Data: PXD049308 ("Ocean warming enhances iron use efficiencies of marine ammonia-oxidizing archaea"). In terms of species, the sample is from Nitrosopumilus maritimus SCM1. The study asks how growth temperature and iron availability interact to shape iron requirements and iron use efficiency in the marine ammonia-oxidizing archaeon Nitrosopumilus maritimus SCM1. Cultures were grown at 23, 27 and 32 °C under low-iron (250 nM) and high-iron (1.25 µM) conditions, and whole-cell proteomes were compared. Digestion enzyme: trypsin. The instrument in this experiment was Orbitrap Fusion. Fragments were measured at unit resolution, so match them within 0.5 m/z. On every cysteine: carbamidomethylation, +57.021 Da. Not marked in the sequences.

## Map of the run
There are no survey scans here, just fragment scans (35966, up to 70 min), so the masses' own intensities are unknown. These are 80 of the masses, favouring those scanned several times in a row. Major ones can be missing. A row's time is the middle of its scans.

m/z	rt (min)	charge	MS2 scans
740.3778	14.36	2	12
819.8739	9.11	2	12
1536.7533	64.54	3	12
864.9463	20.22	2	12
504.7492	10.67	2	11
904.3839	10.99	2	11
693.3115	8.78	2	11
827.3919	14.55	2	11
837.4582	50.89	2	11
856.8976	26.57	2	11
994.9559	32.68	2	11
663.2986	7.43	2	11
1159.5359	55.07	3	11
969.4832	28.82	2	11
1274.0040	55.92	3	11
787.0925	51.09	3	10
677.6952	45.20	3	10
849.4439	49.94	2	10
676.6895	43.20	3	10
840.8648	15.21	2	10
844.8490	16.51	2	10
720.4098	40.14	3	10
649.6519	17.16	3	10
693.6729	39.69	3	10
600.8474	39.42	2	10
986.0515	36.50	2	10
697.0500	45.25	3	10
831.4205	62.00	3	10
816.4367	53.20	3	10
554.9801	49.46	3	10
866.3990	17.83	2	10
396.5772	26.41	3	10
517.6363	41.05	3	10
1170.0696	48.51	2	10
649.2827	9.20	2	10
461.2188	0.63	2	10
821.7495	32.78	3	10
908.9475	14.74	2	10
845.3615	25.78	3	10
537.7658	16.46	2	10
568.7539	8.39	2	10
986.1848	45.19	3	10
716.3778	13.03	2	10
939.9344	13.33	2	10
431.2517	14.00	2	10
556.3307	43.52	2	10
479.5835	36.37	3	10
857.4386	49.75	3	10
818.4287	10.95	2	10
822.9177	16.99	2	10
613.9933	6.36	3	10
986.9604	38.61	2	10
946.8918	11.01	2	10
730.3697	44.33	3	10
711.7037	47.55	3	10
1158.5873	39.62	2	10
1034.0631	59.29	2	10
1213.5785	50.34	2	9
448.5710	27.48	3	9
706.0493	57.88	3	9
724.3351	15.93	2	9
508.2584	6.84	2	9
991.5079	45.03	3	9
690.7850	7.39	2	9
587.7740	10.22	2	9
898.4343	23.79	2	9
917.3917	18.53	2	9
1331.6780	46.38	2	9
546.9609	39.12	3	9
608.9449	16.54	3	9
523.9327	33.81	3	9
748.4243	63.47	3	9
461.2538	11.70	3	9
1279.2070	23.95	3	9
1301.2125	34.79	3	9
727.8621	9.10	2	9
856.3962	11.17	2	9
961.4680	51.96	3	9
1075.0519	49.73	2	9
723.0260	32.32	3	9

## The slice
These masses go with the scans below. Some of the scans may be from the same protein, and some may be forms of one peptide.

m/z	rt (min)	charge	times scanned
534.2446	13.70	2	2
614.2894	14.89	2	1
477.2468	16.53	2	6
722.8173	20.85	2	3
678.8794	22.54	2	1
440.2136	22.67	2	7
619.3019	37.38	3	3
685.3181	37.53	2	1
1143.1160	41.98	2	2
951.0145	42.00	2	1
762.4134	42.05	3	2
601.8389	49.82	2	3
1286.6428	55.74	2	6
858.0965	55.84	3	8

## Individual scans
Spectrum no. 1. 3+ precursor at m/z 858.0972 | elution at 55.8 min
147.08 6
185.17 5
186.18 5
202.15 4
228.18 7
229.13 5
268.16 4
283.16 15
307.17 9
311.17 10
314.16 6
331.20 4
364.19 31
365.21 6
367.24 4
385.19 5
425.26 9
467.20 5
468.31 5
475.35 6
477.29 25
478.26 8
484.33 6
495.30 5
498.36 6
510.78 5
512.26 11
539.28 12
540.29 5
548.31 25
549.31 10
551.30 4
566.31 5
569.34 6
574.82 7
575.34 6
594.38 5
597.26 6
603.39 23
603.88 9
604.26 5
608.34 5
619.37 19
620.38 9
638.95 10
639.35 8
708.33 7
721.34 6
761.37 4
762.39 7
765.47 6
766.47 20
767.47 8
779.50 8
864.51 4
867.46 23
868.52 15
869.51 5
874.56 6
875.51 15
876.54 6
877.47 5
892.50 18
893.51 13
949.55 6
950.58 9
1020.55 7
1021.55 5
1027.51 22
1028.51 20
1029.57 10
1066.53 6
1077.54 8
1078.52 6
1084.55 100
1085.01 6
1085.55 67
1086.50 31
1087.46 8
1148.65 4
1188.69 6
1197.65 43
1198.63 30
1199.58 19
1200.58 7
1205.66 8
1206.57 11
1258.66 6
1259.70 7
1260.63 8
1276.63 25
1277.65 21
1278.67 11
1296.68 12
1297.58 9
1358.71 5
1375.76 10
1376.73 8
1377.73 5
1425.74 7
Peaks accounted for: 147.08 -> y1; 283.16 -> a2; 307.17 -> y2; 311.17 -> b2; 364.19 -> y3; 365.21 -> y3 iso1; 425.26 -> b3; 477.29 -> y4; 478.26 -> y4 iso1; 495.30 -> b4-NH3; 512.26 -> b4; 539.28 -> b11^2; 548.31 -> y5; 549.31 -> y5 iso1; 594.38 -> b13-H2O^2; 603.39 -> b13^2; 619.37 -> y6; 620.38 -> y6 iso1; 638.95 -> b14^2; 708.33 -> b6; 761.37 -> b7-H2O; 762.39 -> b7-NH3; 766.47 -> y7; 767.47 -> y7 iso1; 779.50 -> b7; 864.51 -> a8; 867.46 -> y8; 868.52 -> y8 iso1; 874.56 -> b8-H2O; 875.51 -> b8-NH3; 876.54 -> b8-NH3 iso1; 892.50 -> b8; 893.51 -> b8 iso1; 949.55 -> b9; 1020.55 -> b10; 1021.55 -> b10 iso1; 1027.51 -> y9; 1066.53 -> y10-H2O; 1077.54 -> b11; 1078.52 -> b11 iso1; 1084.55 -> y10; 1148.65 -> b12; 1197.65 -> y11; 1198.63 -> y11 iso1; 1205.66 -> b13; 1258.66 -> b14-H2O; 1276.63 -> b14; 1277.65 -> b14 iso1; 1296.68 -> y12; 1297.58 -> y12 iso1; 1358.71 -> b15-NH3; 1375.76 -> b15; 1376.73 -> b15 iso1
Possible identities: {"FYNSPVALGAGAGAVLGCTFAALGCK": "99%"}
Source protein: Ammonia monooxygenase (Nmar_1500, A9A4U2)

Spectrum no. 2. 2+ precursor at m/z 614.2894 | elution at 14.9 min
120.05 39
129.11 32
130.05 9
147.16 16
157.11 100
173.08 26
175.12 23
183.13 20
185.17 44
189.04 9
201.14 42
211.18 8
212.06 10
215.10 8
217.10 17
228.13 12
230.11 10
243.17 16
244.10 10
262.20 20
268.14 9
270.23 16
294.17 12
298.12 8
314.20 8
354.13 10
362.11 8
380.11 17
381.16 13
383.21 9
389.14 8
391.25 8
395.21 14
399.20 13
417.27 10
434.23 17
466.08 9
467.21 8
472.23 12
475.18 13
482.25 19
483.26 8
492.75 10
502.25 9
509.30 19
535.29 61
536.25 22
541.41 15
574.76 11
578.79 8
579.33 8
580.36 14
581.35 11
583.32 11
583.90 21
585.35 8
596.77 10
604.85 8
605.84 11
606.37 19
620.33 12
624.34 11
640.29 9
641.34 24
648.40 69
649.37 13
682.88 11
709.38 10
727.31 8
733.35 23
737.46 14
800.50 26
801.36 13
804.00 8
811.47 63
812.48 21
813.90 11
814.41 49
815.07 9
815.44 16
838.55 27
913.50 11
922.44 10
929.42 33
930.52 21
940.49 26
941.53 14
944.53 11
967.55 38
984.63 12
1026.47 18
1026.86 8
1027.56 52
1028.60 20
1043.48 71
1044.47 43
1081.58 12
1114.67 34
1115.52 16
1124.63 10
Peaks accounted for: 120.05 -> imm. F; 129.11 -> y1-H2O; 147.16 -> y1; 157.11 -> a2; 185.17 -> b2; 294.17 -> y2; 298.12 -> y5-H2O^2; 395.21 -> y3; 482.25 -> y4; 727.31 -> y6; 814.41 -> y7; 929.42 -> y8; 930.52 -> y8 iso1; 1043.48 -> y9; 1044.47 -> y9 iso1; 1081.58 -> b10
Possible identities: {"ALNDSNMSTFK": "99%"}
Source protein: Uncharacterized protein (Nmar_1595, A9A613)

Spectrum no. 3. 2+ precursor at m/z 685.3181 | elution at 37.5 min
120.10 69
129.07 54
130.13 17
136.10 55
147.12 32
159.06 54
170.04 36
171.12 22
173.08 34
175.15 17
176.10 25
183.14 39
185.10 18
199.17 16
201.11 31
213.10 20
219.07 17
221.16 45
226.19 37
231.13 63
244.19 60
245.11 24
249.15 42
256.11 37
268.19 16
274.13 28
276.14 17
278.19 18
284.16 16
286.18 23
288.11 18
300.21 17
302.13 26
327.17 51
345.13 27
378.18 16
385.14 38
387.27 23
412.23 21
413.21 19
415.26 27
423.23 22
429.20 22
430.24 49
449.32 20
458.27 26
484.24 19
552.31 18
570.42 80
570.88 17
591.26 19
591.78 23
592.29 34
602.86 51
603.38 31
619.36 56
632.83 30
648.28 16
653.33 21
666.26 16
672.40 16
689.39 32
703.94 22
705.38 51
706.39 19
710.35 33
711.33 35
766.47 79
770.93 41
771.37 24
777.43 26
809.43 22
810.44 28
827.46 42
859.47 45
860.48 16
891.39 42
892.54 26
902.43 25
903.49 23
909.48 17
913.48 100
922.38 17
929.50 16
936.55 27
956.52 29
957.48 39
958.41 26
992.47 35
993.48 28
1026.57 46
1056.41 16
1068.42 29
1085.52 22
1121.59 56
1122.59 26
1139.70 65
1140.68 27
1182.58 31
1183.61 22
Peaks accounted for: 147.12 -> y1; 159.06 -> imm. W; 221.16 -> a2; 226.19 -> y2-H2O; 231.13 -> b2-H2O; 244.19 -> y2; 249.15 -> b2; 378.18 -> b3; 412.23 -> y3-H2O; 430.24 -> y3; 648.28 -> y5; 705.38 -> y6; 706.39 -> y6 iso1; 809.43 -> b7; 891.39 -> y7; 892.54 -> y7 iso1; 922.38 -> b8-H2O; 992.47 -> y8; 1121.59 -> y9; 1122.59 -> y9 iso1
Possible identities: {"FTETWGSMWPK": "99%"}
Source protein: Uncharacterized protein (Nmar_1595, A9A613)

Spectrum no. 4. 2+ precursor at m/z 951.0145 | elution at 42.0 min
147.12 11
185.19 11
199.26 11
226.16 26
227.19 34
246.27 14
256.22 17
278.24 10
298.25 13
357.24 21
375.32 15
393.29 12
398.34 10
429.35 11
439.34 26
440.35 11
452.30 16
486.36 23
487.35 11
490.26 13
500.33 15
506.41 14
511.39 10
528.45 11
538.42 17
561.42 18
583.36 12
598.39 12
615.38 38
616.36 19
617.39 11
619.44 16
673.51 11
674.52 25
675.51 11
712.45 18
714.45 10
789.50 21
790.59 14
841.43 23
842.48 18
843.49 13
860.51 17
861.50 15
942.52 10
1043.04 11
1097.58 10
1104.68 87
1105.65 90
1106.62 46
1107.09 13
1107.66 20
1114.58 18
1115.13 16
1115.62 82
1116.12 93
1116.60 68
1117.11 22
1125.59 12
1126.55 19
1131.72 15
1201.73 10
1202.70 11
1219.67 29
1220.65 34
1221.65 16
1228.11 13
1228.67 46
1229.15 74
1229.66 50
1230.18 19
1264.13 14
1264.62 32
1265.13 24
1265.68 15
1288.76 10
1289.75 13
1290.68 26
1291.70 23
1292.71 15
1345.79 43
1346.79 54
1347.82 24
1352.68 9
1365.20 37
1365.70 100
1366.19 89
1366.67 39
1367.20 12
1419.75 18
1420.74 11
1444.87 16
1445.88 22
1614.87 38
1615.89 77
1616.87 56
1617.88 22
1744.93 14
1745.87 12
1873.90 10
Peaks accounted for: 147.12 -> y1; 278.24 -> y2; 393.29 -> y3; 429.35 -> a6; 439.34 -> b6-H2O; 506.41 -> y4; 528.45 -> a7; 538.42 -> b7-H2O; 619.44 -> y5; 673.51 -> y13^2; 789.50 -> y7; 790.59 -> y7 iso1; 1201.73 -> y11; 1264.62 -> b15-H2O; 1288.76 -> y12; 1345.79 -> y13; 1444.87 -> y14; 1614.87 -> y16
Possible identities: {"GAGTGLVGSALNNGIILDMK": "90%"}
Source protein: D-lactate dehydrogenase (cytochrome) (Nmar_0734, A9A4E1)

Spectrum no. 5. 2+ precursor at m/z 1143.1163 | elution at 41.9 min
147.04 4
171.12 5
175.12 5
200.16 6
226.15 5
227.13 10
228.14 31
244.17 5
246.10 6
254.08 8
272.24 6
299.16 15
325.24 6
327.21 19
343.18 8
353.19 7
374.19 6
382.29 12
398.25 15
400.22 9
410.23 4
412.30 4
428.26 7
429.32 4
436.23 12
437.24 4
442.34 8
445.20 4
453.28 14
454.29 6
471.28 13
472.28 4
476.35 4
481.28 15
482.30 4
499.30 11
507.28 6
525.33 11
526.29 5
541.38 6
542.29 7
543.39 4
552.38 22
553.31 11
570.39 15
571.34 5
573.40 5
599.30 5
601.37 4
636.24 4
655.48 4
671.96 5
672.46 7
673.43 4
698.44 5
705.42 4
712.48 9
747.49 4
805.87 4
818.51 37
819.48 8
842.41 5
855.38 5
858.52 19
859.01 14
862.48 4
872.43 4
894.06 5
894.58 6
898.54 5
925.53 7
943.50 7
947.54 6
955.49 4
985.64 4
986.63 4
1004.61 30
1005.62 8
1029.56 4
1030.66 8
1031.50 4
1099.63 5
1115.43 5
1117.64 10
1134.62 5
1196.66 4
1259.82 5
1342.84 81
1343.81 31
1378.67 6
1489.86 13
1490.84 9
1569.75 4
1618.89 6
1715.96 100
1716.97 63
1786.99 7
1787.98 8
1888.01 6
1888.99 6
Peaks accounted for: 147.04 -> y1; 200.16 -> a2; 228.14 -> b2; 246.10 -> y2; 299.16 -> a3; 327.21 -> b3; 398.25 -> b4; 471.28 -> a5; 481.28 -> b5-H2O; 499.30 -> b5; 542.29 -> a6; 552.38 -> b6-H2O; 570.39 -> b6; 571.34 -> b6 iso1; 671.96 -> y12^2; 818.51 -> y7; 819.48 -> y7 iso1; 858.52 -> y15^2; 894.06 -> y16^2; 925.53 -> b9-H2O; 943.50 -> b9; 947.54 -> y8; 986.63 -> y9-H2O; 1004.61 -> y9; 1005.62 -> y9 iso1; 1029.56 -> y19^2; 1099.63 -> y10-H2O; 1117.64 -> y10; 1342.84 -> y12; 1343.81 -> y12 iso1; 1489.86 -> y13; 1490.84 -> y13 iso1; 1618.89 -> y14; 1715.96 -> y15; 1716.97 -> y15 iso1; 1786.99 -> y16; 1787.98 -> y16 iso1; 1888.01 -> y17; 1888.99 -> y17 iso1
Possible identities: {"VQVATAPEFPQIGEPSQFLVK": "99%"}
Source protein: Uncharacterized protein (Nmar_0187, A9A1W2)

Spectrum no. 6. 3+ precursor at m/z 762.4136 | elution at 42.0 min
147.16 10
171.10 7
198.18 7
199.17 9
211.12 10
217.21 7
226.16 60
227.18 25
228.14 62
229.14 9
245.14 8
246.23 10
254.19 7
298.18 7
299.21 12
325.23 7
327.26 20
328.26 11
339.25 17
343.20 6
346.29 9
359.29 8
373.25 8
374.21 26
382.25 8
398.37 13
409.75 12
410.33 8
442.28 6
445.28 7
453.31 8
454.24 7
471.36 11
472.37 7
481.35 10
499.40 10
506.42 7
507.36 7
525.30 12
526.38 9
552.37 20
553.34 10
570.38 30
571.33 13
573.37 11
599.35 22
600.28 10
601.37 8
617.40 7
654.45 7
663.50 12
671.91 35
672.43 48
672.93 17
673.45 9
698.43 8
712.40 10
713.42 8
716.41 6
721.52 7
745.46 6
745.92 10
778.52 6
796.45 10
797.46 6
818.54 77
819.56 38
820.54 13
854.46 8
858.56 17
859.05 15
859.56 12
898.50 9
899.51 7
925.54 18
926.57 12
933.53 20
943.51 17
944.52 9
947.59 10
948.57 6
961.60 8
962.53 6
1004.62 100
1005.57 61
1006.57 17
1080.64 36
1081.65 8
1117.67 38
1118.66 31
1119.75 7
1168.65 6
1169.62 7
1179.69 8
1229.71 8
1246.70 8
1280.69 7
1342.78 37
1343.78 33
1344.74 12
Same neutral mass as scan 5, in a different charge state and at about the same time. The peaks in common include scan 5's y2, y7, y8, y9, y10, y12, y12^2 and y15^2.
Peaks accounted for: 147.16 -> y1; 211.12 -> b2-NH3; 228.14 -> b2; 246.23 -> y2; 299.21 -> a3; 327.26 -> b3; 359.29 -> y3; 398.37 -> b4; 409.75 -> y7^2; 471.36 -> a5; 481.35 -> b5-H2O; 499.40 -> b5; 506.42 -> y4; 552.37 -> b6-H2O; 570.38 -> b6; 571.33 -> b6 iso1; 617.40 -> y5-NH3; 671.91 -> y12^2; 721.52 -> y6; 745.46 -> y13^2; 778.52 -> b8-H2O; 796.45 -> b8; 797.46 -> b8 iso1; 818.54 -> y7; 819.56 -> y7 iso1; 858.56 -> y15^2; 925.54 -> b9-H2O; 926.57 -> b9-H2O iso1; 943.51 -> b9; 947.59 -> y8; 948.57 -> y8 iso1; 1004.62 -> y9; 1005.57 -> y9 iso1; 1117.67 -> y10; 1118.66 -> y10 iso1; 1168.65 -> b11; 1342.78 -> y12; 1343.78 -> y12 iso1
Possible identities: {"VQVATAPEFPQIGEPSQFLVK": "99%"}
Source protein: Uncharacterized protein (Nmar_0187, A9A1W2)

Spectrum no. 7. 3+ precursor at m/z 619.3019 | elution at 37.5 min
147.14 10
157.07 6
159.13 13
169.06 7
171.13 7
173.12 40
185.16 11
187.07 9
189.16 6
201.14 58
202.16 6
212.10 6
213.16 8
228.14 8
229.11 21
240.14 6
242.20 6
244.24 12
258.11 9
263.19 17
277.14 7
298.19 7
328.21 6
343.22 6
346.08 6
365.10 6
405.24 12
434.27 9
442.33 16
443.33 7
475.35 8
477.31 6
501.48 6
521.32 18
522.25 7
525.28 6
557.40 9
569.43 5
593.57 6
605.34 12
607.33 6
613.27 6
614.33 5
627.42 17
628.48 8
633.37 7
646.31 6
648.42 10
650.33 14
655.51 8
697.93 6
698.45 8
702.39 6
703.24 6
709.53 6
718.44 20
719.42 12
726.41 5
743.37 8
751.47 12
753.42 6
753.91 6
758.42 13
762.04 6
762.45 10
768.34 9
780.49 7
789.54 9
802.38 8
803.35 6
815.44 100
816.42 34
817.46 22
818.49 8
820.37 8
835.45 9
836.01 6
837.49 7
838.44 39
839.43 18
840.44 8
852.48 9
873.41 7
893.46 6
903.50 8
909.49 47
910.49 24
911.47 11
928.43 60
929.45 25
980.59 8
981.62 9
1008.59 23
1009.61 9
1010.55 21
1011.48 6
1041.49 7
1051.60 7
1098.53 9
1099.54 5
Peaks accounted for: 173.12 -> a2; 201.14 -> b2; 244.24 -> y2-H2O; 477.31 -> b4; 521.32 -> y4; 522.25 -> y4 iso1; 605.34 -> b5; 650.33 -> y5; 718.44 -> b6; 719.42 -> b6 iso1; 751.47 -> y6; 820.37 -> y7-H2O; 838.44 -> y7; 839.43 -> y7 iso1; 909.49 -> y8; 910.49 -> y8 iso1; 1010.55 -> y9; 1011.48 -> y9 iso1
Possible identities: {"SLFEQIQTASTEMQSR": "99%"}
Source protein: Uncharacterized protein (Nmar_1595, A9A613)

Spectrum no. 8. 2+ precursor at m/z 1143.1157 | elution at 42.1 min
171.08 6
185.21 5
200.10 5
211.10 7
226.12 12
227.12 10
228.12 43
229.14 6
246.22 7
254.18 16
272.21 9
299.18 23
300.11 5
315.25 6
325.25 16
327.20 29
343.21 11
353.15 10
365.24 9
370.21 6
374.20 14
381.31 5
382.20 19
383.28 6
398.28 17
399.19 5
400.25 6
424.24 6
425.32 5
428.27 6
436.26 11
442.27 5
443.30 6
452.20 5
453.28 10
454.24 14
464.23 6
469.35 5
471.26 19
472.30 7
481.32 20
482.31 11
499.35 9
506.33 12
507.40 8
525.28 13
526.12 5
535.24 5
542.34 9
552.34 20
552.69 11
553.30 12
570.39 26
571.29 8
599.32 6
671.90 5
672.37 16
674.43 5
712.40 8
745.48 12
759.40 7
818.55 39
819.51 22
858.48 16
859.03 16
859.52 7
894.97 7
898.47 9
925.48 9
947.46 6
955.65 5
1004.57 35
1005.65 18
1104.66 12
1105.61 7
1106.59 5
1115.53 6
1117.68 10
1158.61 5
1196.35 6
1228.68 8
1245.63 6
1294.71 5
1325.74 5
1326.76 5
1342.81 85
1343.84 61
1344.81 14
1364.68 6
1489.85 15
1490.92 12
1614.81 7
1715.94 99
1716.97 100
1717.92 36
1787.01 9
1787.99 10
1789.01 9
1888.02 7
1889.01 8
Same precursor as scan 5 and at about the same time. Shared peaks include that scan's y10, y12, y12^2, y13, y15, y15^2, y16 and y17.
Peaks accounted for: 200.10 -> a2; 211.10 -> b2-NH3; 228.12 -> b2; 246.22 -> y2; 299.18 -> a3; 327.20 -> b3; 370.21 -> a4; 381.31 -> b4-NH3; 398.28 -> b4; 399.19 -> b4 iso1; 471.26 -> a5; 481.32 -> b5-H2O; 499.35 -> b5; 506.33 -> y4; 542.34 -> a6; 552.34 -> b6-H2O; 570.39 -> b6; 571.29 -> b6 iso1; 672.37 -> y12^2; 745.48 -> y13^2; 818.55 -> y7; 819.51 -> y7 iso1; 858.48 -> y15^2; 925.48 -> b9-H2O; 947.46 -> y8; 1004.57 -> y9; 1005.65 -> y9 iso1; 1117.68 -> y10; 1228.68 -> y11-NH3; 1245.63 -> y11; 1325.74 -> y12-NH3; 1326.76 -> y12-NH3 iso1; 1342.81 -> y12; 1343.84 -> y12 iso1; 1489.85 -> y13; 1490.92 -> y13 iso1; 1715.94 -> y15; 1716.97 -> y15 iso1; 1787.01 -> y16; 1787.99 -> y16 iso1; 1888.02 -> y17; 1889.01 -> y17 iso1
Possible identities: {"VQVATAPEFPQIGEPSQFLVK": "99%"}
Source protein: Uncharacterized protein (Nmar_0187, A9A1W2)

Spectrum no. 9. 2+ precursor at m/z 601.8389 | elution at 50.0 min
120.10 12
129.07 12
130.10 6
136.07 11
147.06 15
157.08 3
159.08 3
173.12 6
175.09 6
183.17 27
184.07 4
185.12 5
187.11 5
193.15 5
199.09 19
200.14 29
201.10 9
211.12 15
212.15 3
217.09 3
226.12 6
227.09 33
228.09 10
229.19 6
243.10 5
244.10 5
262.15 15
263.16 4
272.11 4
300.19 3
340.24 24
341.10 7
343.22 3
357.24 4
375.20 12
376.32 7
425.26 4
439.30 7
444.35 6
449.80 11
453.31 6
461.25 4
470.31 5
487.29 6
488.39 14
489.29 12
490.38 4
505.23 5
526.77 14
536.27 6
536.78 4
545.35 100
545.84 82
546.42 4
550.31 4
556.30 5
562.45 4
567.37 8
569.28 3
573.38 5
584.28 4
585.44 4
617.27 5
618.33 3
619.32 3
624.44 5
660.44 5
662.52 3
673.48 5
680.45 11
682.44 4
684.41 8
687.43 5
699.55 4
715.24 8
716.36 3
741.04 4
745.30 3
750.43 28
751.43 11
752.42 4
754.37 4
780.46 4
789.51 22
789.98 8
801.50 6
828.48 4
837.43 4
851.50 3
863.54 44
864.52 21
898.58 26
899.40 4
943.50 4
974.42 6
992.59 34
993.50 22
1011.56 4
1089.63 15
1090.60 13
Peaks accounted for: 120.10 -> imm. F; 129.07 -> y1-H2O; 147.06 -> y1; 183.17 -> a2; 193.15 -> b2-H2O; 211.12 -> b2; 262.15 -> y2; 340.24 -> b3; 357.24 -> y3-H2O; 375.20 -> y3; 425.26 -> a4; 453.31 -> b4; 470.31 -> y4-H2O; 488.39 -> y4; 545.35 -> y9^2; 585.44 -> y5-H2O; 687.43 -> a6; 750.43 -> y6; 751.43 -> y6 iso1; 828.48 -> b7; 863.54 -> y7; 864.52 -> y7 iso1; 992.59 -> y8; 993.50 -> y8 iso1; 1089.63 -> y9
Possible identities: {"LPELFDILDK": "99%"}
Source protein: D-lactate dehydrogenase (cytochrome) (Nmar_0734, A9A4E1)

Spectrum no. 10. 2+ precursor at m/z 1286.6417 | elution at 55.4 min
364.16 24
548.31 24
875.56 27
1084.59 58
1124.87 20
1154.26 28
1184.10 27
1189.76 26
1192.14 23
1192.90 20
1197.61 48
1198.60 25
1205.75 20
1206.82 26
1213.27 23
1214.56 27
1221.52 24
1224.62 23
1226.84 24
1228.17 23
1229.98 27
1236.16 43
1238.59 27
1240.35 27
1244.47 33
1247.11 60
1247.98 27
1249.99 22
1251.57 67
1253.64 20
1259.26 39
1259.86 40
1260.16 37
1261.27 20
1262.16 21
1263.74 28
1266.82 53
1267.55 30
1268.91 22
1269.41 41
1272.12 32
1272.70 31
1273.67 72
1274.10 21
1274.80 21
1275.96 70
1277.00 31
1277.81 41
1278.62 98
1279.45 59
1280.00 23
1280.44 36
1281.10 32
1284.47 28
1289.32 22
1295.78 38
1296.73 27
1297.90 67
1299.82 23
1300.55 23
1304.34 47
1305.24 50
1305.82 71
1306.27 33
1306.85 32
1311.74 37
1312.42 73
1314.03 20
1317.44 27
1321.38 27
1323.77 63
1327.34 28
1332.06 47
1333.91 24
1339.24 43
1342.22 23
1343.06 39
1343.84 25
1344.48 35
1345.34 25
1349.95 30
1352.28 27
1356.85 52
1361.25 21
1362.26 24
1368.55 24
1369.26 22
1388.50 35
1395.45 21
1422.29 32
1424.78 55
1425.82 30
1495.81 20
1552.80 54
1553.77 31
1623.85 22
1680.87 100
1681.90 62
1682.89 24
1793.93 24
The same neutral mass as scan 1, at another charge and at about the same time. Shared peaks include scan 1's b13, y3, y5, y10 and y11.
Peaks accounted for: 364.16 -> y3; 548.31 -> y5; 875.56 -> b8-NH3; 1084.59 -> y10; 1197.61 -> y11; 1198.60 -> y11 iso1; 1205.75 -> b13; 1213.27 -> y25^2; 1277.81 -> parent-H2O^2; 1424.78 -> y14; 1425.82 -> y14 iso1; 1495.81 -> y15; 1552.80 -> y16; 1553.77 -> y16 iso1; 1623.85 -> y17; 1680.87 -> y18; 1681.90 -> y18 iso1; 1793.93 -> y19
Possible identities: {"FYNSPVALGAGAGAVLGCTFAALGCK": "99%"}
Source protein: Ammonia monooxygenase (Nmar_1500, A9A4U2)

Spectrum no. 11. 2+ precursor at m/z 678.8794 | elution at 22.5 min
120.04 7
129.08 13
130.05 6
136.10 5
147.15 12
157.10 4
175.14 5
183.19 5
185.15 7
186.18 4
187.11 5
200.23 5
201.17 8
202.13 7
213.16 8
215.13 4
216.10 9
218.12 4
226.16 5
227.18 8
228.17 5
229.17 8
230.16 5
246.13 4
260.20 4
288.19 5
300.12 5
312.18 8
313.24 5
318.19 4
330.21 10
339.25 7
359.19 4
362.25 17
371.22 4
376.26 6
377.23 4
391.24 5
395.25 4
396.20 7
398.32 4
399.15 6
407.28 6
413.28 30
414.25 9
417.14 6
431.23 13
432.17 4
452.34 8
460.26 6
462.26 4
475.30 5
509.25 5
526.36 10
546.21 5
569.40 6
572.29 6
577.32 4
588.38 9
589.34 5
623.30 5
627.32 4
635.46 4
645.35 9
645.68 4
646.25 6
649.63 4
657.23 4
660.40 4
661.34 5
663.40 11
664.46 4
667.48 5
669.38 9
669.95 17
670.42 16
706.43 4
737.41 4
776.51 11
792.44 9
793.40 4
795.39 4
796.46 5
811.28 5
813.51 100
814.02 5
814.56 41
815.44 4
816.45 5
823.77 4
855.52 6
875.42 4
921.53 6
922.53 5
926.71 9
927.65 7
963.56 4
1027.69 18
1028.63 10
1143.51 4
Peaks accounted for: 129.08 -> y1-H2O; 147.15 -> y1; 185.15 -> b2-NH3; 202.13 -> b2; 312.18 -> b3-H2O; 330.21 -> b3; 362.25 -> y3; 413.28 -> b4-H2O; 431.23 -> b4; 432.17 -> b4 iso1; 475.30 -> y4; 526.36 -> b5-H2O; 588.38 -> y5; 589.34 -> y5 iso1; 623.30 -> b6-H2O; 669.95 -> parent-H2O^2; 796.46 -> y7-NH3; 813.51 -> y7; 926.71 -> y8; 1027.69 -> y9; 1028.63 -> y9 iso1
Possible identities: {"NSQTIPQLISQK": "99%"}
Source protein: Uncharacterized protein (Nmar_0827, A9A5L2)

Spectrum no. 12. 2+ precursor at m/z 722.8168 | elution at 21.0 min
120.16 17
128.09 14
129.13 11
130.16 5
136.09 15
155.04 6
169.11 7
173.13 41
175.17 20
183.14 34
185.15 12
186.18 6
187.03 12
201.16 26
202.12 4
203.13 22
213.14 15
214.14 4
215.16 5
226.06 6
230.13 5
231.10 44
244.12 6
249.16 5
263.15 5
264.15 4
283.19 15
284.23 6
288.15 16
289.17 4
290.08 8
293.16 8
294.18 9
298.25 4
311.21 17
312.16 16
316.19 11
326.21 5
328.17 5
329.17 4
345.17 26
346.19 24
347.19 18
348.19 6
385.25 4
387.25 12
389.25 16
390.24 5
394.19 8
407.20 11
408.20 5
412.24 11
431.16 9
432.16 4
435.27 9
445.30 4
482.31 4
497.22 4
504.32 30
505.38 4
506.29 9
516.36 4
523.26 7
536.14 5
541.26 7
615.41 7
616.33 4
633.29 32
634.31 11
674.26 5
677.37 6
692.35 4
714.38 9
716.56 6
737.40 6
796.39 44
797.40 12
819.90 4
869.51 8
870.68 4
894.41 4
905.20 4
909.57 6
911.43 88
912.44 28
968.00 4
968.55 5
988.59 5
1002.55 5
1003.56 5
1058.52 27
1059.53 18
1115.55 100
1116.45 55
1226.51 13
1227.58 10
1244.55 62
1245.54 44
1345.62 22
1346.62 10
Peaks accounted for: 120.16 -> imm. F; 136.09 -> imm. Y; 173.13 -> a2; 175.17 -> y1; 183.14 -> b2-H2O; 201.16 -> b2; 290.08 -> y2; 387.25 -> b4; 389.25 -> y3; 390.24 -> y3 iso1; 504.32 -> y4; 505.38 -> y4 iso1; 506.29 -> a5; 516.36 -> b5-H2O; 615.41 -> y5-H2O; 633.29 -> y5; 634.31 -> y5 iso1; 796.39 -> y6; 797.40 -> y6 iso1; 894.41 -> y7-NH3; 911.43 -> y7; 912.44 -> y7 iso1; 1058.52 -> y8; 1059.53 -> y8 iso1; 1115.55 -> y9; 1116.45 -> y9 iso1; 1226.51 -> y10-H2O; 1244.55 -> y10; 1245.54 -> y10 iso1; 1345.62 -> y11; 1346.62 -> y11 iso1
Possible identities: {"VTEGFDYEDVDR": "99%"}
Source protein: Uncharacterized protein (Nmar_0187, A9A1W2)

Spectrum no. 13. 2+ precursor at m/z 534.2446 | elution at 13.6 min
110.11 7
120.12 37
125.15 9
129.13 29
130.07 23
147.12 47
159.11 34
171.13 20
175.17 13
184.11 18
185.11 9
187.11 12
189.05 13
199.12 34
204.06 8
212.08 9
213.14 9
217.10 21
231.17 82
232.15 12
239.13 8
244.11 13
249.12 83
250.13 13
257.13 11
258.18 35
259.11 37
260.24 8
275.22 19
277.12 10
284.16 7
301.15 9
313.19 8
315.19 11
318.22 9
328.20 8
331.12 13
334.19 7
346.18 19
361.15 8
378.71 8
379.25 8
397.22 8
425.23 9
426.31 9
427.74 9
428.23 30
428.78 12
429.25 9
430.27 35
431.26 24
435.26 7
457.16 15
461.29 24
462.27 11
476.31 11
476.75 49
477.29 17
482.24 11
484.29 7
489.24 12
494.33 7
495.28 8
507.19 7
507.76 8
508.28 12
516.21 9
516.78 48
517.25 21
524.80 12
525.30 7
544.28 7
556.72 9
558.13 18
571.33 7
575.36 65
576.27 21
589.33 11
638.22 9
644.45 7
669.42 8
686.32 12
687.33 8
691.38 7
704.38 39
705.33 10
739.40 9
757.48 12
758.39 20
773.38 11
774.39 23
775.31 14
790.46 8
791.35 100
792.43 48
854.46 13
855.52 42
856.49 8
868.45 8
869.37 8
Peaks accounted for: 120.12 -> imm. F; 129.13 -> y1-H2O; 147.12 -> y1; 159.11 -> imm. W; 249.12 -> a2; 258.18 -> y2-NH3; 259.11 -> b2-H2O; 275.22 -> y2; 277.12 -> b2; 346.18 -> b3-H2O; 461.29 -> y3; 525.30 -> parent-H2O^2; 575.36 -> y4; 576.27 -> y4 iso1; 686.32 -> y5-H2O; 704.38 -> y5; 705.33 -> y5 iso1; 773.38 -> y6-H2O; 774.39 -> y6-NH3; 791.35 -> y6; 792.43 -> y6 iso1
Possible identities: {"EFSENWQK": "99%"}
Source protein: Uncharacterized protein (Nmar_1595, A9A613)

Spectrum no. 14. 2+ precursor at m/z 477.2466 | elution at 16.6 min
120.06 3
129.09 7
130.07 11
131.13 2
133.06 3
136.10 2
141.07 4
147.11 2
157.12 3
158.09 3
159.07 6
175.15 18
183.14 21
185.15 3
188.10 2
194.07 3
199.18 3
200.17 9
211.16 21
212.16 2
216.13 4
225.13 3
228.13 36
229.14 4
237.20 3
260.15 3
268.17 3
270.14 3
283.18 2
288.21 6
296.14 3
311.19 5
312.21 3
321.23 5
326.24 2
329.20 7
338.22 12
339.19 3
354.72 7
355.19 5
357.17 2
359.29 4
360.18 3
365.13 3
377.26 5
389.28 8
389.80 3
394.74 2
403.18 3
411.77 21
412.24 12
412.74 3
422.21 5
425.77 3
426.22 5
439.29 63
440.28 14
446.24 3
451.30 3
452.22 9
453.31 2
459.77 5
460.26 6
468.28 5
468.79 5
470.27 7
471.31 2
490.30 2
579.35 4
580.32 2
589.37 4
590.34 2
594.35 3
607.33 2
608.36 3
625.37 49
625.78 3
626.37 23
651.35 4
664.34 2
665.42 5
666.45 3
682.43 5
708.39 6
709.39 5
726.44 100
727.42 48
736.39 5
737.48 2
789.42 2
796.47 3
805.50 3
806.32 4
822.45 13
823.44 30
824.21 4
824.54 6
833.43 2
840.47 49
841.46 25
Peaks accounted for: 136.10 -> imm. Y; 157.12 -> y1-H2O; 158.09 -> y1-NH3; 159.07 -> imm. W; 175.15 -> y1; 200.17 -> a2; 211.16 -> b2-NH3; 228.13 -> b2; 311.19 -> b3-H2O; 321.23 -> y2-NH3; 329.20 -> b3; 338.22 -> y2; 411.77 -> y6-H2O^2; 422.21 -> y3-NH3; 439.29 -> y3; 440.28 -> y3 iso1; 607.33 -> y4-H2O; 608.36 -> y4-NH3; 625.37 -> y4; 708.39 -> y5-H2O; 726.44 -> y5; 727.42 -> y5 iso1; 822.45 -> y6-H2O; 823.44 -> y6-NH3; 840.47 -> y6; 841.46 -> y6 iso1
Possible identities: {"LNTWTYR": "99%"}
Source protein: Ammonia monooxygenase (Nmar_1500, A9A4U2)

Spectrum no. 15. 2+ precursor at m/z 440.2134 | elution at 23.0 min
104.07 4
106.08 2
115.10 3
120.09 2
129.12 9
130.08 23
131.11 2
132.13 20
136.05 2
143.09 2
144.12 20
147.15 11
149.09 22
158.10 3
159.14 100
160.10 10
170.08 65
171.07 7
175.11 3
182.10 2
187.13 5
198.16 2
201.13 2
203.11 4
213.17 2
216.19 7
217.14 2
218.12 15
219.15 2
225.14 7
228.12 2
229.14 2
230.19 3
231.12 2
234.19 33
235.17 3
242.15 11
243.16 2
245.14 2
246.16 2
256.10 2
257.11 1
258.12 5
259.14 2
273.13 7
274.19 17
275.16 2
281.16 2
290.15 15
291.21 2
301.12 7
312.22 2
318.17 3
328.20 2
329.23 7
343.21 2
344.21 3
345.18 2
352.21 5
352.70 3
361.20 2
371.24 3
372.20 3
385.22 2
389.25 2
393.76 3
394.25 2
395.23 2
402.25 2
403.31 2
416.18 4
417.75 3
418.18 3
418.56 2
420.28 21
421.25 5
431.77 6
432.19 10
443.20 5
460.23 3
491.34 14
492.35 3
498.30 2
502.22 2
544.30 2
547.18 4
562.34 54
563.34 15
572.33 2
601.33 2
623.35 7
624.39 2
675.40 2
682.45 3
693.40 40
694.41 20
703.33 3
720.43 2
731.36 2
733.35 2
Peaks accounted for: 104.07 -> imm. M; 129.12 -> y1-H2O; 130.08 -> y1-NH3; 147.15 -> y1; 216.19 -> y2-H2O; 234.19 -> y2; 290.15 -> a2; 318.17 -> b2; 371.24 -> b3-H2O; 402.25 -> y3-H2O; 420.28 -> y3; 421.25 -> y3 iso1; 460.23 -> b4; 491.34 -> y4; 492.35 -> y4 iso1; 562.34 -> y5; 563.34 -> y5 iso1; 693.40 -> y6; 694.41 -> y6 iso1
Possible identities: {"WMAAWSK": "99%"}
Source protein: Ammonia monooxygenase (Nmar_1500, A9A4U2)

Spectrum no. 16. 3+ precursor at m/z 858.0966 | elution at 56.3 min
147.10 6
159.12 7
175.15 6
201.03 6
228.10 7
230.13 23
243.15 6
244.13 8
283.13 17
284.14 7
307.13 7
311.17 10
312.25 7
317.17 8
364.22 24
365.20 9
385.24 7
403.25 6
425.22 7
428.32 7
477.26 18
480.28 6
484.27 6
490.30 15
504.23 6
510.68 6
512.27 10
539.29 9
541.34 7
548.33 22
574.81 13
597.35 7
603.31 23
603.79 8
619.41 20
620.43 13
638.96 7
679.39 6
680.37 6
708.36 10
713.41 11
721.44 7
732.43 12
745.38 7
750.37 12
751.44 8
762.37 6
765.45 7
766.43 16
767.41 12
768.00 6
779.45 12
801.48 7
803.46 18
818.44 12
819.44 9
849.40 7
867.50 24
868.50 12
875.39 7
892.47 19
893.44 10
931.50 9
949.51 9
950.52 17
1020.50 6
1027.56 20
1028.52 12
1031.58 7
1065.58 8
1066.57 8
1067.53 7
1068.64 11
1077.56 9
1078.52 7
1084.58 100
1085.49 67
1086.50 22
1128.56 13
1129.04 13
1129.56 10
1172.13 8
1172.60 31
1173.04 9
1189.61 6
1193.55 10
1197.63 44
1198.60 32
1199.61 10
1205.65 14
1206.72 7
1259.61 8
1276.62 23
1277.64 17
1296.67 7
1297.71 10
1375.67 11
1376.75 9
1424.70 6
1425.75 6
Same neutral mass as scan 10, at another charge. Recurring here: scan 10's b13, y3, y5, y10, y11 and y14.
Peaks accounted for: 147.10 -> y1; 283.13 -> a2; 307.13 -> y2; 311.17 -> b2; 364.22 -> y3; 425.22 -> b3; 477.26 -> y4; 484.27 -> a4; 512.27 -> b4; 548.33 -> y5; 603.31 -> b13^2; 619.41 -> y6; 638.96 -> b14^2; 679.39 -> b15-H2O^2; 708.36 -> b6; 762.37 -> b7-NH3; 766.43 -> y7; 768.00 -> y16-H2O^2; 779.45 -> b7; 803.46 -> y17-H2O^2; 849.40 -> y8-H2O; 867.50 -> y8; 868.50 -> y8 iso1; 875.39 -> b8-NH3; 892.47 -> b8; 893.44 -> b8 iso1; 931.50 -> b9-H2O; 949.51 -> b9; 1020.50 -> b10; 1027.56 -> y9; 1028.52 -> y9 iso1; 1065.58 -> y23-H2O^2; 1077.56 -> b11; 1078.52 -> b11 iso1; 1084.58 -> y10; 1085.49 -> y10 iso1; 1197.63 -> y11; 1198.60 -> y11 iso1; 1205.65 -> b13; 1206.72 -> b13 iso1; 1276.62 -> b14; 1277.64 -> b14 iso1; 1296.67 -> y12; 1375.67 -> b15; 1376.75 -> b15 iso1; 1424.70 -> y14; 1425.75 -> y14 iso1
Possible identities: {"FYNSPVALGAGAGAVLGCTFAALGCK": "99%"}
Source protein: Ammonia monooxygenase (Nmar_1500, A9A4U2)

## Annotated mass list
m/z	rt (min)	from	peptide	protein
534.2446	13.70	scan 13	EFSENWQK	Uncharacterized protein (A9A613)
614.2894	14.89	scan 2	ALNDSNMSTFK	Uncharacterized protein (A9A613)
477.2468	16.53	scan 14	LNTWTYR	Ammonia monooxygenase (A9A4U2)
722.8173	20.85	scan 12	VTEGFDYEDVDR	Uncharacterized protein (A9A1W2)
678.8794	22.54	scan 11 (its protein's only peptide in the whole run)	NSQTIPQLISQK	Uncharacterized protein (A9A5L2) (rests on one peptide)
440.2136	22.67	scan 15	WMAAWSK	Ammonia monooxygenase (A9A4U2)
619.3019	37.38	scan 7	SLFEQIQTASTEMQSR	Uncharacterized protein (A9A613)
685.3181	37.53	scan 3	FTETWGSMWPK	Uncharacterized protein (A9A613)
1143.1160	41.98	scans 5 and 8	VQVATAPEFPQIGEPSQFLVK	Uncharacterized protein (A9A1W2)
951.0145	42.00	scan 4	GAGTGLVGSALNNGIILDMK	D-lactate dehydrogenase (cytochrome) (A9A4E1)
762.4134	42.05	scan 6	VQVATAPEFPQIGEPSQFLVK	Uncharacterized protein (A9A1W2)
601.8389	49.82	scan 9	LPELFDILDK	D-lactate dehydrogenase (cytochrome) (A9A4E1)
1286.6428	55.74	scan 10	FYNSPVALGAGAGAVLGCTFAALGCK	Ammonia monooxygenase (A9A4U2)
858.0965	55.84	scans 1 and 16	FYNSPVALGAGAGAVLGCTFAALGCK	Ammonia monooxygenase (A9A4U2)

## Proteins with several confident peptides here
- Scans 1, 10, 14, 15 and 16: 3 peptides of Ammonia monooxygenase (Nmar_1500, A9A4U2). These scans cover residues 175-214 of its 216 residues.
- Scans 2, 3, 7 and 13: 4 peptides of Uncharacterized protein (Nmar_1595, A9A613). These scans cover residues 26-41, 79-97 and 125-135 of its 137 residues.
- Scans 4 and 9: 2 peptides of D-lactate dehydrogenase (cytochrome) (Nmar_0734, A9A4E1). These scans cover residues 67-86 and 362-371 of its 481 residues.
- Scans 5, 6, 8 and 12: 2 peptides of Uncharacterized protein (Nmar_0187, A9A1W2). These scans cover residues 42-74 of its 174 residues.